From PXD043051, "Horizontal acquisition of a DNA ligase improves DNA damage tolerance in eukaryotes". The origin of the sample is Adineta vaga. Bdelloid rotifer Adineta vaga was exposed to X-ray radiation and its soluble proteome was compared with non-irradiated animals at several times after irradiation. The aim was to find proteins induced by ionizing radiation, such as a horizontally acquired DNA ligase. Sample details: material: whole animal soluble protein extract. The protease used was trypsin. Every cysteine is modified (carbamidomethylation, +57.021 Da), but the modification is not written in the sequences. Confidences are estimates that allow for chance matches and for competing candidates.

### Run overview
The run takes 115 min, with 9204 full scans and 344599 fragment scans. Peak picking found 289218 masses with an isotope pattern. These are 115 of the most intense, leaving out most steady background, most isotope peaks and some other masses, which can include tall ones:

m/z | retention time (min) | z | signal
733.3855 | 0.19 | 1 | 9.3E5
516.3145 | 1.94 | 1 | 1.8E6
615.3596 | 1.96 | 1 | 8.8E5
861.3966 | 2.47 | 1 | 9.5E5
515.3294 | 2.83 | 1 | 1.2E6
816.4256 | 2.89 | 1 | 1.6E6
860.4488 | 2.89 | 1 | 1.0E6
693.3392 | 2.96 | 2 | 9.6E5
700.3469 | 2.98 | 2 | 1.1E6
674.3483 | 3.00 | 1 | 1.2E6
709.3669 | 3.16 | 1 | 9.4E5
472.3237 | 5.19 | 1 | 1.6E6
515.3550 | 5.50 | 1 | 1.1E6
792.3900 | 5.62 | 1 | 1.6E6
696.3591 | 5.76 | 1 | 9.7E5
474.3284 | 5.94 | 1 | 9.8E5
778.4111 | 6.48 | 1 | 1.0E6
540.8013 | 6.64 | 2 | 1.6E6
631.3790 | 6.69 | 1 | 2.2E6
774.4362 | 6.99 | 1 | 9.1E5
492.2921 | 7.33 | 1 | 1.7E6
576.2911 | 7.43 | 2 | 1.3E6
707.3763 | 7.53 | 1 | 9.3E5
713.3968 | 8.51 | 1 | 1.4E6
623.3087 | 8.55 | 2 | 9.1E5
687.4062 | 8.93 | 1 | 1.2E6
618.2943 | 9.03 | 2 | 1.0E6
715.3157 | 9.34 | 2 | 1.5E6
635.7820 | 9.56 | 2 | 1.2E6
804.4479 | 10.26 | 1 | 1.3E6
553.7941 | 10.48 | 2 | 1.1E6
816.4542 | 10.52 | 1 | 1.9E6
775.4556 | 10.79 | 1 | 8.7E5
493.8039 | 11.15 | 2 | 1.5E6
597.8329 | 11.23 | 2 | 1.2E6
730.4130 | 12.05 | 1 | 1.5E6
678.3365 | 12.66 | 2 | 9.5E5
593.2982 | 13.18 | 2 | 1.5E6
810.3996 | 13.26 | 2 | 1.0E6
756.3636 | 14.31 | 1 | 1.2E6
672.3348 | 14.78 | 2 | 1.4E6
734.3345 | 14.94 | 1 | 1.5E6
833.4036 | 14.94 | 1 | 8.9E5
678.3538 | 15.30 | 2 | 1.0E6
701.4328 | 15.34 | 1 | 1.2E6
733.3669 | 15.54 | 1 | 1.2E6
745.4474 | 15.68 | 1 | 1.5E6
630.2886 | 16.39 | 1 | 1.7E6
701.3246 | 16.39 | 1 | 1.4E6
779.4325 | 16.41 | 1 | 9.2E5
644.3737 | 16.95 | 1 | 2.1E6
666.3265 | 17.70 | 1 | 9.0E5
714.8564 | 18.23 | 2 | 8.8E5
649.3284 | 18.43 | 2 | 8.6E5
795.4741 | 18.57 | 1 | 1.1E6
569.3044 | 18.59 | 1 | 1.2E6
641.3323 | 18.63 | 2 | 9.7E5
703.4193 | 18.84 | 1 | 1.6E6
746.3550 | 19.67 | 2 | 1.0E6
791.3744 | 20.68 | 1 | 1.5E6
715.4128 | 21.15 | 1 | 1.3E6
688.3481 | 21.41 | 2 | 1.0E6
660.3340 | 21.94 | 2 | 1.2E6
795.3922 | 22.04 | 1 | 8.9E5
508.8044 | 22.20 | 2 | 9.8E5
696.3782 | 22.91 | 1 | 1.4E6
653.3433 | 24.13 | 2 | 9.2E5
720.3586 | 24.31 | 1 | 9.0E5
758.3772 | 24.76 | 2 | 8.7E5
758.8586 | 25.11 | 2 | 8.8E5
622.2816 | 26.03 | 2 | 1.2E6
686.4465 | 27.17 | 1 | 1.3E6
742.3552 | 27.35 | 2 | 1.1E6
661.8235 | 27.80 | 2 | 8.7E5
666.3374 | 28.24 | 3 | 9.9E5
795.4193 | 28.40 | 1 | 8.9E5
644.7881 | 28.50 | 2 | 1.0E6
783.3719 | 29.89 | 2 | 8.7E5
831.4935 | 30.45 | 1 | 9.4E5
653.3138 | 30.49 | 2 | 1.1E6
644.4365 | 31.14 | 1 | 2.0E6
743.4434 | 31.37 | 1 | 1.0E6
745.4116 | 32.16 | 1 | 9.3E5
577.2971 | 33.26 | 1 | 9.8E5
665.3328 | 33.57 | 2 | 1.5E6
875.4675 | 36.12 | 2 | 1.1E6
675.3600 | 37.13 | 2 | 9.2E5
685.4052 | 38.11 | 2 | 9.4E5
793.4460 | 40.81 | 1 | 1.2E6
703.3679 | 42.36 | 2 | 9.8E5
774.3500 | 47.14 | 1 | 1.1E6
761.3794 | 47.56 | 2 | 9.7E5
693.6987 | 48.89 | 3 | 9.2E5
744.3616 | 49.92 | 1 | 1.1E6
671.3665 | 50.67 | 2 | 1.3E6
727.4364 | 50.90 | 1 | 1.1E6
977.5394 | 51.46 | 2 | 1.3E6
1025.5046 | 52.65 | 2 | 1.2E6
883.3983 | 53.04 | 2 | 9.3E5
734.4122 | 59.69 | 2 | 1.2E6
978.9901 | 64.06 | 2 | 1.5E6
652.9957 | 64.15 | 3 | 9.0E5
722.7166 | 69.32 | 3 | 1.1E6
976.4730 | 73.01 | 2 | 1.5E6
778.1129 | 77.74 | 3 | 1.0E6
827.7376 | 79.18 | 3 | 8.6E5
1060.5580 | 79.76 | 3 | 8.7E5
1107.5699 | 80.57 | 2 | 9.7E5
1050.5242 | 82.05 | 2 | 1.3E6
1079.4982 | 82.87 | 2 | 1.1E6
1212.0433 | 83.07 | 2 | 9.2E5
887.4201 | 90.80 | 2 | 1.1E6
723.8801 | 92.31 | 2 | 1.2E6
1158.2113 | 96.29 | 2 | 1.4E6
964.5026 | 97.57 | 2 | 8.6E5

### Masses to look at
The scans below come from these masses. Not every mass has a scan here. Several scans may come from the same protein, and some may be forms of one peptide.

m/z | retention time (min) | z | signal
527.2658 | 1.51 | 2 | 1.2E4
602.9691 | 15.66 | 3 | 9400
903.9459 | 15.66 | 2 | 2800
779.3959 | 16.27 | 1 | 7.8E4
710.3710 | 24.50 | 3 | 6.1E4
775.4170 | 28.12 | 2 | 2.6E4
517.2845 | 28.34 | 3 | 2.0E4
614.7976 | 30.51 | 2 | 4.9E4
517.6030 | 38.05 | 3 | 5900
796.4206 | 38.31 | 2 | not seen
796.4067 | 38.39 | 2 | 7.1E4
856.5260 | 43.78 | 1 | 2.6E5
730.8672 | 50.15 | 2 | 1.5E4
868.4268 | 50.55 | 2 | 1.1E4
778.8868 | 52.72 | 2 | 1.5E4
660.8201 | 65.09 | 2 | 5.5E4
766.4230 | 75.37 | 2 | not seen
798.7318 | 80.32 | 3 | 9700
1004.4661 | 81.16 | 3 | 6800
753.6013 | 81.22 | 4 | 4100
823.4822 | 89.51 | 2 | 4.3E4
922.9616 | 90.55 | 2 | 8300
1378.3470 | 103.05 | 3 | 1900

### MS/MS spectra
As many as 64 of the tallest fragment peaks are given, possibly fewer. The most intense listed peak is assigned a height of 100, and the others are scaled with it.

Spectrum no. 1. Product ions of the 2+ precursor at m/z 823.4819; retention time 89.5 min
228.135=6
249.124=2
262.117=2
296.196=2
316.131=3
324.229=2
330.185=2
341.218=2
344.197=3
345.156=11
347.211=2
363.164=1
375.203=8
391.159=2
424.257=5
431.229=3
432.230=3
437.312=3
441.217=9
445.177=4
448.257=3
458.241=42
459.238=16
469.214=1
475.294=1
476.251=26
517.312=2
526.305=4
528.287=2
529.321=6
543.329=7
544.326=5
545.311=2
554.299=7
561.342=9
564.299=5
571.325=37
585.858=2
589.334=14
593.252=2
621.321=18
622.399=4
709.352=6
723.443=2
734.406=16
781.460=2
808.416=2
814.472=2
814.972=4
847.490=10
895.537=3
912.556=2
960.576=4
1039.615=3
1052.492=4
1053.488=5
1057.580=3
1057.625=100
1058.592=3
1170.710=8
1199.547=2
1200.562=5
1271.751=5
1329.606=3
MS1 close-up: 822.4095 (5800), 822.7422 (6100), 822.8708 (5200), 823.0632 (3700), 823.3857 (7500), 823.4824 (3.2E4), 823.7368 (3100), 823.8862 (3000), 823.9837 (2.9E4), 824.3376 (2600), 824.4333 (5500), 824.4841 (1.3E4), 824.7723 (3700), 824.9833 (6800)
Peak annotations: y6 (564.30); y7 (621.32); y8 (734.41); y9 (847.49); y10 (960.58); y11 (1057.63); y11++ (529.32); y12 (1170.71); y12++ (585.86); y13 (1271.75); b2 (228.14); b3 (375.20); b4 (476.25); b5 (589.33); b8 (912.56); y11-H2O (1039.62); b4-H2O (458.24); b5-H2O (571.33); b7-H2O (781.46); b8-NH3 (895.54); a3 (347.21); a4 (448.26); a5 (561.34); parent-H2O++ (814.47); parent-NH3++ (814.97); FT internal (249.12); NF internal (262.12); IPL internal (324.23); LIGG internal (341.22); NFT-H2O internal (345.16); NFT internal (363.16); IPLL internal (437.31)
Candidate: LNFTIPLLIGGATTSK
Estimated confidence: 99%

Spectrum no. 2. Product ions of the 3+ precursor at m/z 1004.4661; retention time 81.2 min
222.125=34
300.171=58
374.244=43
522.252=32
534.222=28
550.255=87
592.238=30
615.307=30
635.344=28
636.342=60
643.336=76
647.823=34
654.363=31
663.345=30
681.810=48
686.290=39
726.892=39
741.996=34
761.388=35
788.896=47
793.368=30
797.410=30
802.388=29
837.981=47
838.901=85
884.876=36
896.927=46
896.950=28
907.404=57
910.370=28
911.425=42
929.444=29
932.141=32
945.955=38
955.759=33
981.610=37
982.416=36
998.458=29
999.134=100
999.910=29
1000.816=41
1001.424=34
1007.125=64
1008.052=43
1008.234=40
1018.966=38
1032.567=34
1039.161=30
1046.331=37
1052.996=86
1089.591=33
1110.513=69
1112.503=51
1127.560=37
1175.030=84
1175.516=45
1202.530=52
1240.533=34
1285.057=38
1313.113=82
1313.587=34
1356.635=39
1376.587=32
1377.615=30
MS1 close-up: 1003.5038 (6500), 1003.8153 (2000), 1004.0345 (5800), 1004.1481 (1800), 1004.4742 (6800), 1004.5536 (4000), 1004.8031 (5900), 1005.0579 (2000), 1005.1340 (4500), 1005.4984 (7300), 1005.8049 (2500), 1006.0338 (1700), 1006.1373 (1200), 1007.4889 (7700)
Peak annotations: no ion series assigned
Candidate: no reliable match

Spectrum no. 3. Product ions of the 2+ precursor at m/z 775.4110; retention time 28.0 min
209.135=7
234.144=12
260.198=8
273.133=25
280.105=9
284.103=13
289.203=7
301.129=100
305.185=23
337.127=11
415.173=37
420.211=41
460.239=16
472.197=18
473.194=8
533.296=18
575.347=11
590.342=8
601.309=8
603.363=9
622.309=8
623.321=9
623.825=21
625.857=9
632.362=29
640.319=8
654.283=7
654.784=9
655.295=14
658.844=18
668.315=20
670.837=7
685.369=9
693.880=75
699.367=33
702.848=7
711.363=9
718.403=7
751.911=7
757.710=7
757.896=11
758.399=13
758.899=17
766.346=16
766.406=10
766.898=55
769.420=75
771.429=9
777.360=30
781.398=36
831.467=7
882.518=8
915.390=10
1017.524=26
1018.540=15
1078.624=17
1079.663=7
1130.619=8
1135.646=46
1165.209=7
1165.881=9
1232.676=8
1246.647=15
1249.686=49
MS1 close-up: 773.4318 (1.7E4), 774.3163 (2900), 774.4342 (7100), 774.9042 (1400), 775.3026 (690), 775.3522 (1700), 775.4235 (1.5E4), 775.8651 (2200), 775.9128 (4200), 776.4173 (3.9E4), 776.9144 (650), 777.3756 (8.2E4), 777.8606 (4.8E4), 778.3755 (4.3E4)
Peak annotations: y2 (234.14); y3 (305.19); y4 (420.21); y5 (533.30); y6 (632.36); y7 (769.42); y10 (1078.62); y11 (1135.65); y12 (1249.69); y13++ (693.88); b2 (301.13); b3 (415.17); b4 (472.20); b6 (668.32); b7 (781.40); b9 (1017.52); b10 (1130.62); b11++ (623.32); b12++ (658.84); y12-NH3 (1232.68); y13-NH3++ (685.37); a2 (273.13); a6 (640.32); parent-H2O++ (766.41); parent-NH3++ (766.90)
Candidate: YHNGPVIHVLDASK
Estimated confidence: 99%

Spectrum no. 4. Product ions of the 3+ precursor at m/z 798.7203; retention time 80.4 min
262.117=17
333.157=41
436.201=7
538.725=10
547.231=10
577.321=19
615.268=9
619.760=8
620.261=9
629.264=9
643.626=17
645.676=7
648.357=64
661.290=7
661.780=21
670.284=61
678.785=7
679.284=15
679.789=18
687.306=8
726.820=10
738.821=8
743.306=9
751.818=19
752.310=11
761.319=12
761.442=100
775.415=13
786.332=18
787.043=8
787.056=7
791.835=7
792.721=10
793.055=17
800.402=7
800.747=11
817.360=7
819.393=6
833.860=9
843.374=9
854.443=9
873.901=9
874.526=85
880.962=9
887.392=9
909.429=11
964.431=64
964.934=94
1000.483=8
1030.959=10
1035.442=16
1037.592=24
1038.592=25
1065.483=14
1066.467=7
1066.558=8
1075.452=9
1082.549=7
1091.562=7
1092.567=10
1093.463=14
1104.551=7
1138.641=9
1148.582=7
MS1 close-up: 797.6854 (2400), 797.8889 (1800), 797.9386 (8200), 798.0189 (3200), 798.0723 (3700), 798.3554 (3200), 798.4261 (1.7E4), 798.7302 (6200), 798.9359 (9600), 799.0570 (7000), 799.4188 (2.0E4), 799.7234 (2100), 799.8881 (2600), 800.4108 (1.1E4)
Peak annotations: no ion series assigned
Candidate: no confident match

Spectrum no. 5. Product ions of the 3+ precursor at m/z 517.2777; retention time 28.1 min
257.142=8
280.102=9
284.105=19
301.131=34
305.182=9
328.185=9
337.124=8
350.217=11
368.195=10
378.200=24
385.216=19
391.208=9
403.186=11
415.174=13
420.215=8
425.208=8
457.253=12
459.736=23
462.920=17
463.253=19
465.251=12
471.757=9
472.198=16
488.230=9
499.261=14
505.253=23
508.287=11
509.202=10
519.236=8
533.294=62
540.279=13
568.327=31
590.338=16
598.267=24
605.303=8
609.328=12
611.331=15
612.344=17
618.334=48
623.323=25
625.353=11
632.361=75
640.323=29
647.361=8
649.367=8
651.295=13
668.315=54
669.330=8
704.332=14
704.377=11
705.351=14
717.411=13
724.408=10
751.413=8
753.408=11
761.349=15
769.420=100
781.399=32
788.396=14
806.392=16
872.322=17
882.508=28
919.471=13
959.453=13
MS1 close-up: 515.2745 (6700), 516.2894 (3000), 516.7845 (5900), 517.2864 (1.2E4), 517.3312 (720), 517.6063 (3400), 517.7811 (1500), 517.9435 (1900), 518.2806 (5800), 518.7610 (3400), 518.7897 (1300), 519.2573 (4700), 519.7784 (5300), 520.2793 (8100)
The same neutral mass as scan 3, at another charge and at about the same time. The peaks in common include scan 3's b6, b7, b11++, y3, y4, y5, y6 and y7.
Peak annotations: y3 (305.18); y4 (420.22); y5 (533.29); y6 (632.36); y7 (769.42); y7++ (385.22); y8 (882.51); y11++ (568.33); y12++ (625.35); y13+++ (462.92); b2 (301.13); b3 (415.17); b4 (472.20); b6 (668.32); b7 (781.40); b7++ (391.21); b8++ (459.74); b11++ (623.32); y4-NH3 (403.19); y7-H2O (751.41); b6-NH3 (651.30); a6 (640.32); a7 (753.41); VLD internal (328.19); VIH internal (350.22); NGPV internal (368.20); HVLD internal (465.25); y13+++ 13C (463.25)
Candidate: YHNGPVIHVLDASK
Estimated confidence: 99%

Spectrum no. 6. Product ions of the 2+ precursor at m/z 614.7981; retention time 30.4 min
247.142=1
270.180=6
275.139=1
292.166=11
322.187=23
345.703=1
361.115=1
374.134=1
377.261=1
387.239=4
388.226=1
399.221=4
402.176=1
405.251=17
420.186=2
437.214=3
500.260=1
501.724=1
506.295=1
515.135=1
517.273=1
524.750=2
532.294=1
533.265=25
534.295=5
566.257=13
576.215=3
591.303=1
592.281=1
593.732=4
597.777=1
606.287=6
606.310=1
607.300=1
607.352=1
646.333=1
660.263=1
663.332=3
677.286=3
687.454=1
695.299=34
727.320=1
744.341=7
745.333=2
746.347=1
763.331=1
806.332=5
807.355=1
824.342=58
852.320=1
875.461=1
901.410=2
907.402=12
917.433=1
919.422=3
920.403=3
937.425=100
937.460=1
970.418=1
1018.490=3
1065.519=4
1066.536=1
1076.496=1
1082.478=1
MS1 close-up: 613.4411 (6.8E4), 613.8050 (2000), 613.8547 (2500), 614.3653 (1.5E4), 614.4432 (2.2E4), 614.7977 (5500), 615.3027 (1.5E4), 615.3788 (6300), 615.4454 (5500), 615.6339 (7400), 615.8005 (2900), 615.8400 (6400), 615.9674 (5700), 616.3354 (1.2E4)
Peak annotations: no ion series assigned
Candidate: no confident match

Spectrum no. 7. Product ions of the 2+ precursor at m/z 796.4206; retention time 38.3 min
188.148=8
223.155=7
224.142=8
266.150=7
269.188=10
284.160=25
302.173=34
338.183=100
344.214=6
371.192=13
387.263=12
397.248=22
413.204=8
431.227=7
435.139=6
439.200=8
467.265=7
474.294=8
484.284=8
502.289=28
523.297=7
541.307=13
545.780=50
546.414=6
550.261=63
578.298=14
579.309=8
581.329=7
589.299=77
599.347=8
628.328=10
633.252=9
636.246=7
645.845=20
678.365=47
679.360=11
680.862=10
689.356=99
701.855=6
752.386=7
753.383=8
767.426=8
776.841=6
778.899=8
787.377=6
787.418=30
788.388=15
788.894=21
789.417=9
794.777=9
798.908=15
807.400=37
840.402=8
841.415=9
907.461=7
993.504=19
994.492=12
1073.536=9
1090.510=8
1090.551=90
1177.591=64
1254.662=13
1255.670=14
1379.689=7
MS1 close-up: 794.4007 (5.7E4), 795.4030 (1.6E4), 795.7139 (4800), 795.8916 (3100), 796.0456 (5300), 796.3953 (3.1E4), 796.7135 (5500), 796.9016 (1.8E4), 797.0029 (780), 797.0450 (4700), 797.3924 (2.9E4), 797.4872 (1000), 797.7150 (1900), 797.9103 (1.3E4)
Peak annotations: y2 (338.18); y4 (550.26); y5 (678.37); y6 (807.40); y8 (993.50); y9 (1090.55); y9++ (545.78); y10 (1177.59); y10++ (589.30); y11++ (645.85); y12++ (689.36); b3 (302.17); b5 (502.29); b6 (599.35); b12 (1254.66); y9-NH3 (1073.54); b3-H2O (284.16); b4-H2O (397.25); b5-H2O (484.28); b6-H2O (581.33); b8-H2O (767.43); a5 (474.29); parent-H2O++ (787.42); SPSV internal (371.19); PSVE internal (413.20); b12 13C (1255.67)
Candidate: TLSISPSVEKPDYR
Estimated confidence: 99%

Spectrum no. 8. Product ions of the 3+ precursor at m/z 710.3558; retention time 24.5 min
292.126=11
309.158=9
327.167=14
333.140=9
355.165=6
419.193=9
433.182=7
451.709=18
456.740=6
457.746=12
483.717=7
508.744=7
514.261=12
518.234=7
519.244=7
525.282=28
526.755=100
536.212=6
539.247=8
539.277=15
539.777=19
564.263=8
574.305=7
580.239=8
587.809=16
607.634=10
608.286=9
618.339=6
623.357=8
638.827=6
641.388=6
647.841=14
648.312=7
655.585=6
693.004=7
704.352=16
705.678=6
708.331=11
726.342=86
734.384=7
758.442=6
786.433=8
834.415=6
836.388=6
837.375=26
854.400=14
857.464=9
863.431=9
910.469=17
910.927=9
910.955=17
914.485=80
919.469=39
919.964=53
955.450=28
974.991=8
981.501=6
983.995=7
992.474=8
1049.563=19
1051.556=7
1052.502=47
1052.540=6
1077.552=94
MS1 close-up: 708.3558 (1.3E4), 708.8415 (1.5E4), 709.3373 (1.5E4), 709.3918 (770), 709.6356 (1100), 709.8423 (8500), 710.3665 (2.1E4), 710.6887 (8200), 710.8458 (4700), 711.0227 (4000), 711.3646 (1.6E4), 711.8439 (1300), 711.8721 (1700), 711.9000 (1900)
Peak annotations: y4 (514.26); y6 (726.34); y7 (854.40); y8 (955.45); y9 (1052.50); y9++ (526.76); y10++ (608.29); y15++ (834.42); y17++ (919.47); b2 (292.13); b5 (618.34); b7 (786.43); b8 (857.46); b9 (914.49); b9++ (457.75); b10 (1077.55); b10++ (539.28); b11++ (587.81); y6-H2O (708.33); y6-NH3++ (355.17); y7-H2O (836.39); y7-NH3 (837.38); y7-NH3++ (419.19); y9-NH3++ (518.23); y17-H2O++ (910.47); y17-NH3++ (910.96); y18-NH3++ (974.99); parent-H2O+++ (704.35); PTQ-H2O internal (309.16); PTQ internal (327.17); PTQPD internal (539.25); PDHTE internal (580.24); b10++ 13C (539.78); y17++ 13C (919.96)
Candidate: YQGIRPAAGYPTQPDHTEK
Estimated confidence: 99%

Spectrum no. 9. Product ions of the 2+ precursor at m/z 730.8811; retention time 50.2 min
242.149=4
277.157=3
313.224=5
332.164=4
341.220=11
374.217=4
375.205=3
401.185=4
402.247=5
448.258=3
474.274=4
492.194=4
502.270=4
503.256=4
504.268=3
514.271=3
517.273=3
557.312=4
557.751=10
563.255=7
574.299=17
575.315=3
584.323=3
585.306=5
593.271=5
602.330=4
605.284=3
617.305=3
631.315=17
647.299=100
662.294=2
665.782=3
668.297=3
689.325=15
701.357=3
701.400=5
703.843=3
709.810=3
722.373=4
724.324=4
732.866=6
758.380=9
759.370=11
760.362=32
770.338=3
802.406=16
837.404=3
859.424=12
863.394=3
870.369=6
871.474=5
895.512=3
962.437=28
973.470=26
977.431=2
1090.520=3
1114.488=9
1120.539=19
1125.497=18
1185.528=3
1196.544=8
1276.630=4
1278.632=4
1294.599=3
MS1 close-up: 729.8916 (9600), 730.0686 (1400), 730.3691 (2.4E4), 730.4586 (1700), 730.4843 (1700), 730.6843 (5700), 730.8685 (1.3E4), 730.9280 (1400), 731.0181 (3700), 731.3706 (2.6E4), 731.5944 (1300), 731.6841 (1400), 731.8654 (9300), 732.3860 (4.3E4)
Peak annotations: y3 (374.22); y4 (503.26); y5 (631.32); y6 (760.36); y7 (859.42); y8 (973.47); y9 (1120.54); y11 (1276.63); b3 (242.15); b4 (341.22); b6 (602.33); b7 (701.40); b6-H2O (584.32); b6-NH3 (585.31); a4 (313.22); parent-NH3++ (722.37)
Candidate: ALGVFNVEQEAQR
Estimated confidence: 99%

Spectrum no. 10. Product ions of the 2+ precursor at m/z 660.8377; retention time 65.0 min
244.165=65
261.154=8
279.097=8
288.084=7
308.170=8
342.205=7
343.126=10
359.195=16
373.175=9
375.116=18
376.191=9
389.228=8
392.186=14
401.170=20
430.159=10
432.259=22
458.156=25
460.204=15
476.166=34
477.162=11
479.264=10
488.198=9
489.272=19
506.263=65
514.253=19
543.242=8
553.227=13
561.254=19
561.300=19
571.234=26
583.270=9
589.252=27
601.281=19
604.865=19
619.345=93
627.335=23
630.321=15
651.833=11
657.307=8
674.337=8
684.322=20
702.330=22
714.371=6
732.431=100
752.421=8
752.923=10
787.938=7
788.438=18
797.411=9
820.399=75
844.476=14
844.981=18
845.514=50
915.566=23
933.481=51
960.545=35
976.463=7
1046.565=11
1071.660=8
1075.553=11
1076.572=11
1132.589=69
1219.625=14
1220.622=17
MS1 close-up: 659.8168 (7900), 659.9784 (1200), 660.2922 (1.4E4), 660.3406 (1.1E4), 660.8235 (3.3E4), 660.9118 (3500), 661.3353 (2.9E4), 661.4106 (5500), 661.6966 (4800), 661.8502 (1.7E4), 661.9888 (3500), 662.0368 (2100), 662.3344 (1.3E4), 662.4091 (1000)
Peak annotations: y2 (244.17); y3 (359.20); y4 (506.26); y5 (619.35); y6 (732.43); y7 (845.51); y8 (960.55); y9 (1075.55); y10 (1132.59); y11 (1219.63); b5 (476.17); b6 (589.25); b7 (702.33); b4-H2O (343.13); b5-H2O (458.16); b6-H2O (571.23); b7-H2O (684.32); b8-H2O (797.41); a6 (561.25); a7 (674.34); parent-H2O++ (651.83); GDD internal (288.08); DIL internal (342.21); SGDD internal (375.12); GDDI internal (401.17); LIFD internal (489.27); y11 13C (1220.62)
Candidate: TSGDDILIFDPK
Estimated confidence: 99%

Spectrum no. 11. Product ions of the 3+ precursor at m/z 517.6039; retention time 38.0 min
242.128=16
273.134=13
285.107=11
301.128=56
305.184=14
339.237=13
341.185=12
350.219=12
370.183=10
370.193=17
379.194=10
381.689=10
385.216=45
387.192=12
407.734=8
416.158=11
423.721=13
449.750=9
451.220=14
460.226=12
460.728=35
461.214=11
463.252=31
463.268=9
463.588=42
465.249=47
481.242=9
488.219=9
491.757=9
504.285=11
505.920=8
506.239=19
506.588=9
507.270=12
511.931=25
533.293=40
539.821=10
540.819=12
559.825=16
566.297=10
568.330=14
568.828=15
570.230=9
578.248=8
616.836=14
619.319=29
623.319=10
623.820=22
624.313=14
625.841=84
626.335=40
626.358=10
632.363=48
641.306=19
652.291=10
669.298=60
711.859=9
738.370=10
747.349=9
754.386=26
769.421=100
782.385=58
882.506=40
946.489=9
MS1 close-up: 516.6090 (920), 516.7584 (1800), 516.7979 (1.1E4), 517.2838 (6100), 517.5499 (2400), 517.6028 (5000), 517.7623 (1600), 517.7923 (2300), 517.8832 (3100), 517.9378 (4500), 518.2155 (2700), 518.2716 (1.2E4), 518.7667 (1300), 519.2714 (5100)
Compared with scan 5, the neutral mass is about 0.98 Da heavier. The peaks in common include scan 5's b2, y3, y5, y6, y7, y7++, y8 and y11++. Moved by the same mass, divided by the ion's charge: that scan's b3 to 416.16, b6 to 669.30, b7 to 782.39, b8++ to 460.23, b11++ to 623.82.
Peak annotations: y3 (305.18); y5 (533.29); y6 (632.36); y7 (769.42); y7++ (385.22); y8 (882.51); y10++ (539.82); y11++ (568.33); y12++ (625.84); y13+++ (463.25); b2 (301.13); b3 (416.16); b5 (570.23); b6 (669.30); b7 (782.39); b8++ (460.23); b10++ (566.30); b11++ (623.82); y12-H2O++ (616.84); b8-H2O++ (451.22); a2 (273.13); a6 (641.31); a7 (754.39); parent-NH3+++ (511.93); VIH internal (350.22); HVLD internal (465.25); y13+++ 13C (463.59); y11++ 13C (568.83)
Candidate: YHN(deam)GPVIHVLDASK
Estimated confidence: 99%

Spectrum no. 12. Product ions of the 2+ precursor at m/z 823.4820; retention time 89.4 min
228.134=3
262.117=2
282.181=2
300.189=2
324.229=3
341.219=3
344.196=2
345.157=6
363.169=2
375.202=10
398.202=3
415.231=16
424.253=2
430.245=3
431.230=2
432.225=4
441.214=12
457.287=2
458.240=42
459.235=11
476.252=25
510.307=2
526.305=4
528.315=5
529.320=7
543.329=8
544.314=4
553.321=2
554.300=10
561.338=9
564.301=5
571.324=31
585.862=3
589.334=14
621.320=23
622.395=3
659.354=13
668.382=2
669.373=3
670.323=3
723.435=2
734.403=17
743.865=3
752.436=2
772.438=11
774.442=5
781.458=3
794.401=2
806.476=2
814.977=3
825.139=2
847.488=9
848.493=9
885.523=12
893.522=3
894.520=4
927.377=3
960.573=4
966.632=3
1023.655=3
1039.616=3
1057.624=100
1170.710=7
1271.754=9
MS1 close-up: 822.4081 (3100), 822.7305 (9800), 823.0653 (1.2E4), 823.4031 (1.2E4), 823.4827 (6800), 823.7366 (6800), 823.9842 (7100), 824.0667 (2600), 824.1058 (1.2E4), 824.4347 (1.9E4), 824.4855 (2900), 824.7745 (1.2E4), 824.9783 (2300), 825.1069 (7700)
Same precursor as scan 1 and at about the same time. The peaks in common include scan 1's y8, y9, y10, y11, y11++, y12, y12++ and y13.
Peak annotations: y6 (564.30); y7 (621.32); y8 (734.40); y9 (847.49); y10 (960.57); y11 (1057.62); y11++ (529.32); y12 (1170.71); y12++ (585.86); y13 (1271.75); b2 (228.13); b3 (375.20); b4 (476.25); b5 (589.33); y11-H2O (1039.62); b4-H2O (458.24); b5-H2O (571.32); b6-H2O (668.38); b7-H2O (781.46); a5 (561.34); NF internal (262.12); IPL internal (324.23); LIGG internal (341.22); NFT-H2O internal (345.16); NFT internal (363.17); y9 13C (848.49)
Candidate: LNFTIPLLIGGATTSK
Estimated confidence: 99%

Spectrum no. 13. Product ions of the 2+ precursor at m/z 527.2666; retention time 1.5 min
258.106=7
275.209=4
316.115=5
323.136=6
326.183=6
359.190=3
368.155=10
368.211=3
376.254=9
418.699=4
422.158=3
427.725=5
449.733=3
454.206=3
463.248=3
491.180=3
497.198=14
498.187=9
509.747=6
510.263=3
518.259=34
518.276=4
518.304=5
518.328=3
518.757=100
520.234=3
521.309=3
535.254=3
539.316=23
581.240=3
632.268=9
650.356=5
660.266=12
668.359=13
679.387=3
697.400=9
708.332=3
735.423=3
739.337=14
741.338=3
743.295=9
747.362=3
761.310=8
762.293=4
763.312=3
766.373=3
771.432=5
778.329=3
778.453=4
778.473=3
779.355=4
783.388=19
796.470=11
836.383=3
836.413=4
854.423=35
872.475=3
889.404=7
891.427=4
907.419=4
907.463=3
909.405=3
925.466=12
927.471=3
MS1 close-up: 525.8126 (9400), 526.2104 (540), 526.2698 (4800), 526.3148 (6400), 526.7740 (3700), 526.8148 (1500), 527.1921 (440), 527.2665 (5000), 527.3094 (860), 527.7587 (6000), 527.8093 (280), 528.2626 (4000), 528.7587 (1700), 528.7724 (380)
Peak annotations: y2 (275.21); y3 (376.25); y4 (539.32); y5 (668.36); y6 (783.39); y7 (854.42); y8 (925.47); b8 (907.42); b8++ (454.21); y4-H2O (521.31); y5-H2O (650.36); y6-NH3 (766.37); y7-H2O (836.41); y8-H2O (907.46); b4-H2O (368.16); b5-H2O (497.20); b5-NH3 (498.19); b6-H2O (660.27); b7-H2O (761.31); b7-NH3 (762.29); b8-H2O (889.40); parent-H2O++ (518.26); parent-NH3++ (518.76); AAD internal (258.11); ADE internal (316.12)
Candidate: QAADEYTKK
Estimated confidence: 99%

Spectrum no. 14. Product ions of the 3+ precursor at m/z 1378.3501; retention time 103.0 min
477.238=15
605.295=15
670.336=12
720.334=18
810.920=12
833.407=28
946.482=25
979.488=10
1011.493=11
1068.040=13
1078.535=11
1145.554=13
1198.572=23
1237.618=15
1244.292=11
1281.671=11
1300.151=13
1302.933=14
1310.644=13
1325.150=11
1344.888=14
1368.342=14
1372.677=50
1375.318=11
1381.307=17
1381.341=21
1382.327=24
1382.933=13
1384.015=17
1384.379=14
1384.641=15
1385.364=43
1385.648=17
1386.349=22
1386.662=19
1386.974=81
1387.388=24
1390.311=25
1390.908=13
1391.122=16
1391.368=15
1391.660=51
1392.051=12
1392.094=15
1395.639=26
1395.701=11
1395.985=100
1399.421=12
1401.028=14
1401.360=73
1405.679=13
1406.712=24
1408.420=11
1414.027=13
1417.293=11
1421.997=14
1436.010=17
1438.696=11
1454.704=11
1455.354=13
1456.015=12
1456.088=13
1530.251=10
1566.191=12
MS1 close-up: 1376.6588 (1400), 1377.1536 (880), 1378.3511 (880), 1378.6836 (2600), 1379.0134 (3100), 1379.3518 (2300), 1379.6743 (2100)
Peak annotations: y13++ (810.92); y17++ (1011.49); y18++ (1068.04); b4 (477.24); b6 (605.30); b7 (720.33); b8 (833.41); b9 (946.48); b13 (1391.66); parent-NH3+++ (1372.68)
Candidate: YLEAGADIIETNTFNAQFISQADYALE(me)HLSYELNVR
Estimated confidence: 15%
Alternatives: YLEAGADIIETNTFNAQFISQADYALEHLSYE(me)LNVR, probability 15%
The fragments leave the site open.

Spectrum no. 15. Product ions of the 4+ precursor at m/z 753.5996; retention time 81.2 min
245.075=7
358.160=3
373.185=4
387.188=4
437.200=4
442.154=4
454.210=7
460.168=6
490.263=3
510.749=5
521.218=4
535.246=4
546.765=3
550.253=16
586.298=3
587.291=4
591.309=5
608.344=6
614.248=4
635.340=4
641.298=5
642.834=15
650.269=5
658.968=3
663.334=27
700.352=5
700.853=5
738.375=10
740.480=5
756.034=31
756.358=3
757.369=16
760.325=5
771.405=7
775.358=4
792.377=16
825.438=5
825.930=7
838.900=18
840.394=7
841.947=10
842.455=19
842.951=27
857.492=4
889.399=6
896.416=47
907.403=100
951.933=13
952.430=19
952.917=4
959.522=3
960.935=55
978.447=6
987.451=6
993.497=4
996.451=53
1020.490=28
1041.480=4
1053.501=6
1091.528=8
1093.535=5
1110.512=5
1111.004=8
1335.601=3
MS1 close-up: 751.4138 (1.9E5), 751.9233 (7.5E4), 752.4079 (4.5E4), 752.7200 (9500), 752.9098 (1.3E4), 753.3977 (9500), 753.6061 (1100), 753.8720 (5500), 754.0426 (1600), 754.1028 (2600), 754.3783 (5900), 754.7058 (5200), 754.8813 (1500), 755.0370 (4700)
Peak annotations: y5 (608.34); y6 (771.41); y9++ (586.30); y10++ (642.83); y11++ (700.35); y12++ (757.37); y13++ (838.90); y14++ (896.42); y15++ (960.94); y16++ (996.45); y18++ (1110.51); b3 (387.19); b4 (550.25); b5 (663.33); b6 (792.38); b7 (907.40); b7++ (454.21); b8 (1020.49); b8++ (510.75); b9 (1091.53); b11 (1335.60); y5-NH3 (591.31); y15-H2O++ (951.93); y15-NH3++ (952.43); y16-H2O++ (987.45); b6-NH3 (775.36); b7-H2O (889.40); a5 (635.34); LED internal (358.16); y11++ 13C (700.85); y18++ 13C (1111.00)
Candidate: KED(me)YLEDIAEDYNDIRDEYYANLK
Estimated confidence: 50%
Alternatives: KE(me)DYLEDIAEDYNDIRDEYYANLK, probability 30%; K(me)EDYLEDIAEDYNDIRDEYYANLK, probability 10%
The fragments leave the site open.

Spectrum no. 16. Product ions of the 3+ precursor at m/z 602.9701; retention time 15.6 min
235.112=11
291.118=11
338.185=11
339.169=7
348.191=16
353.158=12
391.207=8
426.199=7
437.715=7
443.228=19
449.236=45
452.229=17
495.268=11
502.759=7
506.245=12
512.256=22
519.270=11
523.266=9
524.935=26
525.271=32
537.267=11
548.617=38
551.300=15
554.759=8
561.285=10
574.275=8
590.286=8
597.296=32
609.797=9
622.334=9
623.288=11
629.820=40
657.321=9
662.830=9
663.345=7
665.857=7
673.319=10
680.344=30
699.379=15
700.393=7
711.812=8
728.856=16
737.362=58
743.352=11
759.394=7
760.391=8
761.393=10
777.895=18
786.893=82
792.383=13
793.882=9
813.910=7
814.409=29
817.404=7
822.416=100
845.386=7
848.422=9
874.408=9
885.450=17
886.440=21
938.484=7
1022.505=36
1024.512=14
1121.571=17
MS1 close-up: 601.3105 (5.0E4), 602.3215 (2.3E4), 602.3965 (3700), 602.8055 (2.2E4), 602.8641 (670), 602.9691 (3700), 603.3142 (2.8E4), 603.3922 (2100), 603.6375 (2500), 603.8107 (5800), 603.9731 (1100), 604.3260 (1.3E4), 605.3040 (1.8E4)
Peak annotations: y4 (348.19); y5 (449.24); y7 (699.38); y8 (814.41); y9 (885.45); y9++ (443.23); y10 (1022.51); y11 (1121.57); y11++ (561.29); y12++ (629.82); y13++ (680.34); y14++ (737.36); y15++ (786.89); y15+++ (524.94); y16++ (822.42); y16+++ (548.62); b2 (235.11); b10++ (554.76); b11++ (623.29); y10-H2O++ (502.76); y14-NH3++ (728.86); y15-H2O++ (777.90); y16-NH3++ (813.91); b15-NH3++ (793.88); parent-NH3+++ (597.30); THV internal (338.19); NTH internal (353.16); VNTH internal (452.23); y15+++ 13C (525.27)
Candidate: YAVNTHVHADHITGSGK
Estimated confidence: 99%

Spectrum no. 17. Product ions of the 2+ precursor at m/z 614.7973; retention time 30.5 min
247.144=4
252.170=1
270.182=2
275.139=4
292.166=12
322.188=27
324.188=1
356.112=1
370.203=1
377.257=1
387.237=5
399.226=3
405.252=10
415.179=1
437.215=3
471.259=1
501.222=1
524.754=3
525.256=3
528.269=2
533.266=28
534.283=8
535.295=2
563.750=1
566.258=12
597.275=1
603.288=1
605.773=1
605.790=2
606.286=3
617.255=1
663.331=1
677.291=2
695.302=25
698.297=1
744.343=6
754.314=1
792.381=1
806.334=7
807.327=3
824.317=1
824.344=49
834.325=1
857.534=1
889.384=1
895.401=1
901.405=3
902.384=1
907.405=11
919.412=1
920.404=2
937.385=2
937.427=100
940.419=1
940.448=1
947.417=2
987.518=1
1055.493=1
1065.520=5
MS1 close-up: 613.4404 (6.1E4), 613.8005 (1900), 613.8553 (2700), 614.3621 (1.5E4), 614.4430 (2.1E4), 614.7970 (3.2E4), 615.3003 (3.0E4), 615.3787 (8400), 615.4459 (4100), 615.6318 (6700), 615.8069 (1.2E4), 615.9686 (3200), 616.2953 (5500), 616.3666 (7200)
Peak annotations: no ion series assigned
Candidate: no peptide assigned

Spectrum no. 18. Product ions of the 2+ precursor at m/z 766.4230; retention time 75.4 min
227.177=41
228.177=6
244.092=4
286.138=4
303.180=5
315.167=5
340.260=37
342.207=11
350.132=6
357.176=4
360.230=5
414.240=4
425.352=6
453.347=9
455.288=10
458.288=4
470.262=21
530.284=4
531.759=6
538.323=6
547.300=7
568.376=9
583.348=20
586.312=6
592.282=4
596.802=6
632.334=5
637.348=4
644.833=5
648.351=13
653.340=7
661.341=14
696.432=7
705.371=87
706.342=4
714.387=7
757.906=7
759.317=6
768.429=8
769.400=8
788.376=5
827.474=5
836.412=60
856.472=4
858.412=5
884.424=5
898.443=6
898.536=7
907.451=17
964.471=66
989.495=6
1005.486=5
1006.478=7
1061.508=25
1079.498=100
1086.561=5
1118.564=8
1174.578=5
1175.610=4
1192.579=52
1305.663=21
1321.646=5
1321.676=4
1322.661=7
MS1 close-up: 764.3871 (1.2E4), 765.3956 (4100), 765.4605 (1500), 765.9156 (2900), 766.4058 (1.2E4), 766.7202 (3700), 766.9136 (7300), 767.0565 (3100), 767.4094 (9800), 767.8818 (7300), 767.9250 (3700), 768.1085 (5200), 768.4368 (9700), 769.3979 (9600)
Peak annotations: y2 (303.18); y4 (547.30); y5 (648.35); y6 (705.37); y7 (836.41); y8 (907.45); y9 (964.47); y10 (1079.50); y11 (1192.58); y11++ (596.80); y12 (1305.66); y12++ (653.34); b2 (227.18); b3 (340.26); b4 (453.35); b5 (568.38); b7 (696.43); b8 (827.47); y4-NH3 (530.28); y11-H2O (1174.58); y12-NH3++ (644.83); a4 (425.35); parent-NH3++ (757.91); DGA internal (244.09); IDG internal (286.14); IDGA internal (357.18); LIID internal (455.29)
Candidate: ILIIDGAMGTMIQR
Estimated confidence: 99%

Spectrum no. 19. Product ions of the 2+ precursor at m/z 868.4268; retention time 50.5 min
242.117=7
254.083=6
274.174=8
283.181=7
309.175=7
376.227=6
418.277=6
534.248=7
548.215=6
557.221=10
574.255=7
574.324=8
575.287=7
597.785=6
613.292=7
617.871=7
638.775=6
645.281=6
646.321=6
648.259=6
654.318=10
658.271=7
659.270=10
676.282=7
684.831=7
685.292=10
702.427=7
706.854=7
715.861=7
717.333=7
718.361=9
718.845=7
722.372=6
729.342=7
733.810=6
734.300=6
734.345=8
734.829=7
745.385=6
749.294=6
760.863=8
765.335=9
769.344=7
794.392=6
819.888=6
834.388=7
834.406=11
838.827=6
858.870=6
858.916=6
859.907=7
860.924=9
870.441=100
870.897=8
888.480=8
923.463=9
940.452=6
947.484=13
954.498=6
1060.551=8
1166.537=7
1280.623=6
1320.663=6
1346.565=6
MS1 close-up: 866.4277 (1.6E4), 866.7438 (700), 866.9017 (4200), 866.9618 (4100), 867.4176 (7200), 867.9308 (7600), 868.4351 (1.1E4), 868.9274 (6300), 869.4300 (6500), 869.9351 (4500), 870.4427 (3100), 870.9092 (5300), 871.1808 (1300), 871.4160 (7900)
Peak annotations: y5 (646.32); y7 (834.39); y8 (947.48); y9 (1060.55); b7 (676.28); y13-H2O++ (715.86); b6-H2O (557.22); b7-H2O (658.27); parent-NH3++ (859.91)
Candidate: TDAESATLLTSNIDER
Estimated confidence: 90%

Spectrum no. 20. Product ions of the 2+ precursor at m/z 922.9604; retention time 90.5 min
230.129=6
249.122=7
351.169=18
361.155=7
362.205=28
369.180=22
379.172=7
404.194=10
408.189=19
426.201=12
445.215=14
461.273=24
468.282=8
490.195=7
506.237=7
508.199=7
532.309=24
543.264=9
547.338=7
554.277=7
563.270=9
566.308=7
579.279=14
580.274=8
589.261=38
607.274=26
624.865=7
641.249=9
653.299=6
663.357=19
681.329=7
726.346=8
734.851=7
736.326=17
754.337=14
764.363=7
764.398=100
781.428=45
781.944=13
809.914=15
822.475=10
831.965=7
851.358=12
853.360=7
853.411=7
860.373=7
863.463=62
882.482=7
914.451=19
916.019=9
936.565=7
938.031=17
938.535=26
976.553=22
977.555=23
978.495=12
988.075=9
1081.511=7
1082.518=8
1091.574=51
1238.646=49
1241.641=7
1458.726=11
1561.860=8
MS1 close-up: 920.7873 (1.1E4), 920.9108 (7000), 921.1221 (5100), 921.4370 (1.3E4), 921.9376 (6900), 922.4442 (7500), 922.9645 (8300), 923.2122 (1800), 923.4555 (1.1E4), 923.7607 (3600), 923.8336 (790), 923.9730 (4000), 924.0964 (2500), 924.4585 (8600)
Peak annotations: y4 (362.21); y5 (461.27); y6 (532.31); y10 (976.55); y11 (1091.57); y12 (1238.65); y14 (1458.73); b6 (607.27); b7 (754.34); b4-H2O (369.18); b5-H2O (426.20); b6-H2O (589.26); b7-H2O (736.33); b8-H2O (851.36); a6 (579.28); a7 (726.35); parent-NH3++ (914.45); y10 13C (977.56)
Candidate: EVGTGYFDTVMLAVTGGK
Estimated confidence: 90%

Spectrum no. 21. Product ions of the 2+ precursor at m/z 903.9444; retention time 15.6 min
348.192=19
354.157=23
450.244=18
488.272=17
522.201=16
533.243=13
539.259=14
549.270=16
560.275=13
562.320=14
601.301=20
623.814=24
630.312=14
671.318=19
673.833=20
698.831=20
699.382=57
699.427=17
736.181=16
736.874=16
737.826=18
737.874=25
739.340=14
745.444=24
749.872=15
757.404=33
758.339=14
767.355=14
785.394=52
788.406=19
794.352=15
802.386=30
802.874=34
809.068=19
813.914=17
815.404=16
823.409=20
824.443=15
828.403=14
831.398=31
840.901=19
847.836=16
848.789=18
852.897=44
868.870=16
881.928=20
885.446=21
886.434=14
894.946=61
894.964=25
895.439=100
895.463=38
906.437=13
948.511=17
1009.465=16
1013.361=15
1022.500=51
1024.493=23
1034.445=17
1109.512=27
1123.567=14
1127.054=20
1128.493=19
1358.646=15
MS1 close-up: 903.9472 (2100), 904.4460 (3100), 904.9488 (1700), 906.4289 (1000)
The same neutral mass as scan 16, in a different charge state and at about the same time. The peaks in common include scan 16's y4, y7, y9 and y10.
Peak annotations: y4 (348.19); y6 (562.32); y7 (699.38); y9 (885.45); y10 (1022.50); b5 (549.27); b7 (785.39); b12 (1358.65); b15++ (802.39); y16-NH3++ (813.91); b12-NH3++ (671.32); b14-H2O++ (749.87); a7 (757.40); parent-H2O++ (894.95); parent-NH3++ (895.44)
Candidate: YAVNTHVHADHITGSGK
Estimated confidence: 99%

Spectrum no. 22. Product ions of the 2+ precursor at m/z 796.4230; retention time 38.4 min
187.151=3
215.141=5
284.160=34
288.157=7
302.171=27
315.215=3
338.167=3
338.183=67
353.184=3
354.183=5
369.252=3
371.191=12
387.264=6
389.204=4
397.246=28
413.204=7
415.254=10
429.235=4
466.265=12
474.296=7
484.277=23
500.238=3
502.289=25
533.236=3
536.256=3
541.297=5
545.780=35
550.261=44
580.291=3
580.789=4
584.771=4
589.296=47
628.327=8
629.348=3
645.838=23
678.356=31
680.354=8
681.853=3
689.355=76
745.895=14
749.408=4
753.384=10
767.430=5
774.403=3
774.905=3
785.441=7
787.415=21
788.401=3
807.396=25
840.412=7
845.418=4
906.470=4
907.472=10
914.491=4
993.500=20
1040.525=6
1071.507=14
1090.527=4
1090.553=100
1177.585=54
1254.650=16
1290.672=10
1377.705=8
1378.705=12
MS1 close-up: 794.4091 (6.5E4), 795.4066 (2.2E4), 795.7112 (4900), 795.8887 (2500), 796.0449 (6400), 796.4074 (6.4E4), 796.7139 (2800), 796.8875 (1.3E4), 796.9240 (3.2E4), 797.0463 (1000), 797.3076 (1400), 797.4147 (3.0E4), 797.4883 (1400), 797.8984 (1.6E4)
The same precursor as scan 7 and at about the same time. Recurring here: scan 7's y6, y8, y9, y9++, y10, y10++, y11++ and y12++.
Peak annotations: y2 (338.18); y4 (550.26); y5 (678.36); y6 (807.40); y7 (906.47); y8 (993.50); y9 (1090.55); y9++ (545.78); y10 (1177.59); y10++ (589.30); y11 (1290.67); y11++ (645.84); y12 (1377.71); y12++ (689.36); y13++ (745.90); b2 (215.14); b3 (302.17); b4 (415.25); b5 (502.29); b8 (785.44); b9 (914.49); b12 (1254.65); y4-NH3 (533.24); y10-H2O++ (580.29); y10-NH3++ (580.79); y12-H2O++ (680.35); b3-H2O (284.16); b4-H2O (397.25); b5-H2O (484.28); b8-H2O (767.43); a5 (474.30); parent-H2O++ (787.42); SIS internal (288.16); SPSV internal (371.19); PSVE internal (413.20); PSVEK internal (541.30); y12 13C (1378.71)
Candidate: TLSISPSVEKPDYR
Estimated confidence: 99%

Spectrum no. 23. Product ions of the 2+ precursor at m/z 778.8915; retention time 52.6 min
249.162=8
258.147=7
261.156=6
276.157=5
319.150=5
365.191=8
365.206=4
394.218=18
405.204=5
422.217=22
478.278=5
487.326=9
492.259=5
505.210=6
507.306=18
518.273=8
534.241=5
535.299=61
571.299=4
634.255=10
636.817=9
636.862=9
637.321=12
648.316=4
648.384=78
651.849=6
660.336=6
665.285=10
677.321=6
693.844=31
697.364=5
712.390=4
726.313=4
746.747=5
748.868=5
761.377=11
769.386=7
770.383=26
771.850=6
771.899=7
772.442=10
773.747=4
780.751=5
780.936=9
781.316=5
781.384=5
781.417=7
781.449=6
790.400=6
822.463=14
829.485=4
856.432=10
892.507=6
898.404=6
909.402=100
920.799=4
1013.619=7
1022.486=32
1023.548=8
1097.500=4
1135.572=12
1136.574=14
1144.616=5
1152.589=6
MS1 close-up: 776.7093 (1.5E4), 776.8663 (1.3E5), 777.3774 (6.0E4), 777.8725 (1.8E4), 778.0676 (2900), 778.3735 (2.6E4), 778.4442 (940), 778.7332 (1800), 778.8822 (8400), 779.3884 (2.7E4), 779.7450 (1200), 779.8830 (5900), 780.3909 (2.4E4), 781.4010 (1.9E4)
Peak annotations: y2 (276.16); y3 (405.20); y4 (534.24); y5 (665.29); y7 (909.40); y8 (1022.49); y9 (1135.57); y10++ (636.82); y11++ (693.84); b4 (422.22); b5 (535.30); b6 (648.38); b8 (892.51); b9 (1023.55); b10 (1152.59); y2-H2O (258.15); b5-NH3 (518.27); a4 (394.22); a5 (507.31); parent-NH3++ (770.38); NHL internal (365.19); NHLI internal (478.28); PFME internal (505.21); PFMEE internal (634.26); y10++ 13C (637.32); y9 13C (1136.57)
Candidate: AVNHLIPFMEEEK
Estimated confidence: 99%

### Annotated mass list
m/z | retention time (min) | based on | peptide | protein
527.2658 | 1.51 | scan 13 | QAADEYTKK | Methionine synthase (A0A813NY15)
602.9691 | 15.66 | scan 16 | YAVNTHVHADHITGSGK | Persulfide dioxygenase ETHE1, mitochondrial (A0A814QPP5)
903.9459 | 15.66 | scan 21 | YAVNTHVHADHITGSGK | Persulfide dioxygenase ETHE1, mitochondrial (A0A814QPP5)
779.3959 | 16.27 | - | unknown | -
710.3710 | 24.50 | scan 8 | YQGIRPAAGYPTQPDHTEK | a variant or close relative of Methionine synthase (A0A813NY15)
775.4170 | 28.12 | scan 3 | YHNGPVIHVLDASK | a variant or close relative of Methionine synthase (A0A813NY15)
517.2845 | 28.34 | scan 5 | YHNGPVIHVLDASK | a variant or close relative of Methionine synthase (A0A813NY15)
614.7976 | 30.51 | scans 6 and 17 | unknown | -
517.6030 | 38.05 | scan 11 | YHN(deam)GPVIHVLDASK | a variant or close relative of Methionine synthase (A0A813NY15)
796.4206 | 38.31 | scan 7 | TLSISPSVEKPDYR | a variant or close relative of Methionine synthase (A0A813NY15)
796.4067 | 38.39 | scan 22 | TLSISPSVEKPDYR | a variant or close relative of Methionine synthase (A0A813NY15)
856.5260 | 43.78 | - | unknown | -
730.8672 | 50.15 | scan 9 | ALGVFNVEQEAQR | a variant or close relative of Methionine synthase (A0A813NY15)
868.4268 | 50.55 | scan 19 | TDAESATLLTSNIDER | Malate synthase (A0A815PU60)
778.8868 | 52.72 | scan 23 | AVNHLIPFMEEEK | a variant or close relative of Methionine synthase (A0A813NY15)
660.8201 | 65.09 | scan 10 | TSGDDILIFDPK | a variant or close relative of Methionine synthase (A0A813NY15)
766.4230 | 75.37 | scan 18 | ILIIDGAMGTMIQR | a variant or close relative of Methionine synthase (A0A813NY15)
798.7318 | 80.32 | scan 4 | unknown | -
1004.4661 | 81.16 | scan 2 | unknown | -
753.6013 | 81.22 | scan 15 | KED(me)YLEDIAEDYNDIRDEYYANLK (site uncertain) | a variant or close relative of Methionine synthase (A0A813NY15)
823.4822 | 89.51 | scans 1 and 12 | LNFTIPLLIGGATTSK | a variant or close relative of Methionine synthase (A0A813NY15)
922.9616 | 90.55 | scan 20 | EVGTGYFDTVMLAVTGGK | Malate synthase (A0A815PU60)
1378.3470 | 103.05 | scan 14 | YLEAGADIIETNTFNAQFISQADYALE(me)HLSYELNVR (only a guess) | Methionine synthase (A0A813NY15), if the peptide is right

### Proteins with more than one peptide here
- Scans 1, 3, 5, 7, 8, 9, 10, 11, 12, 13, 15, 18, 22 and 23: 10 peptides of Methionine synthase (EDS130_LOCUS1816, A0A813NY15, Adineta ricciae) or of its close relatives. Scan 14 may belong here too.
- Scans 19 and 20: 2 peptides of Malate synthase (EDS130_LOCUS39743, A0A815PU60, Adineta ricciae). These scans cover residues 246-261 and 417-434 of its 1039 residues.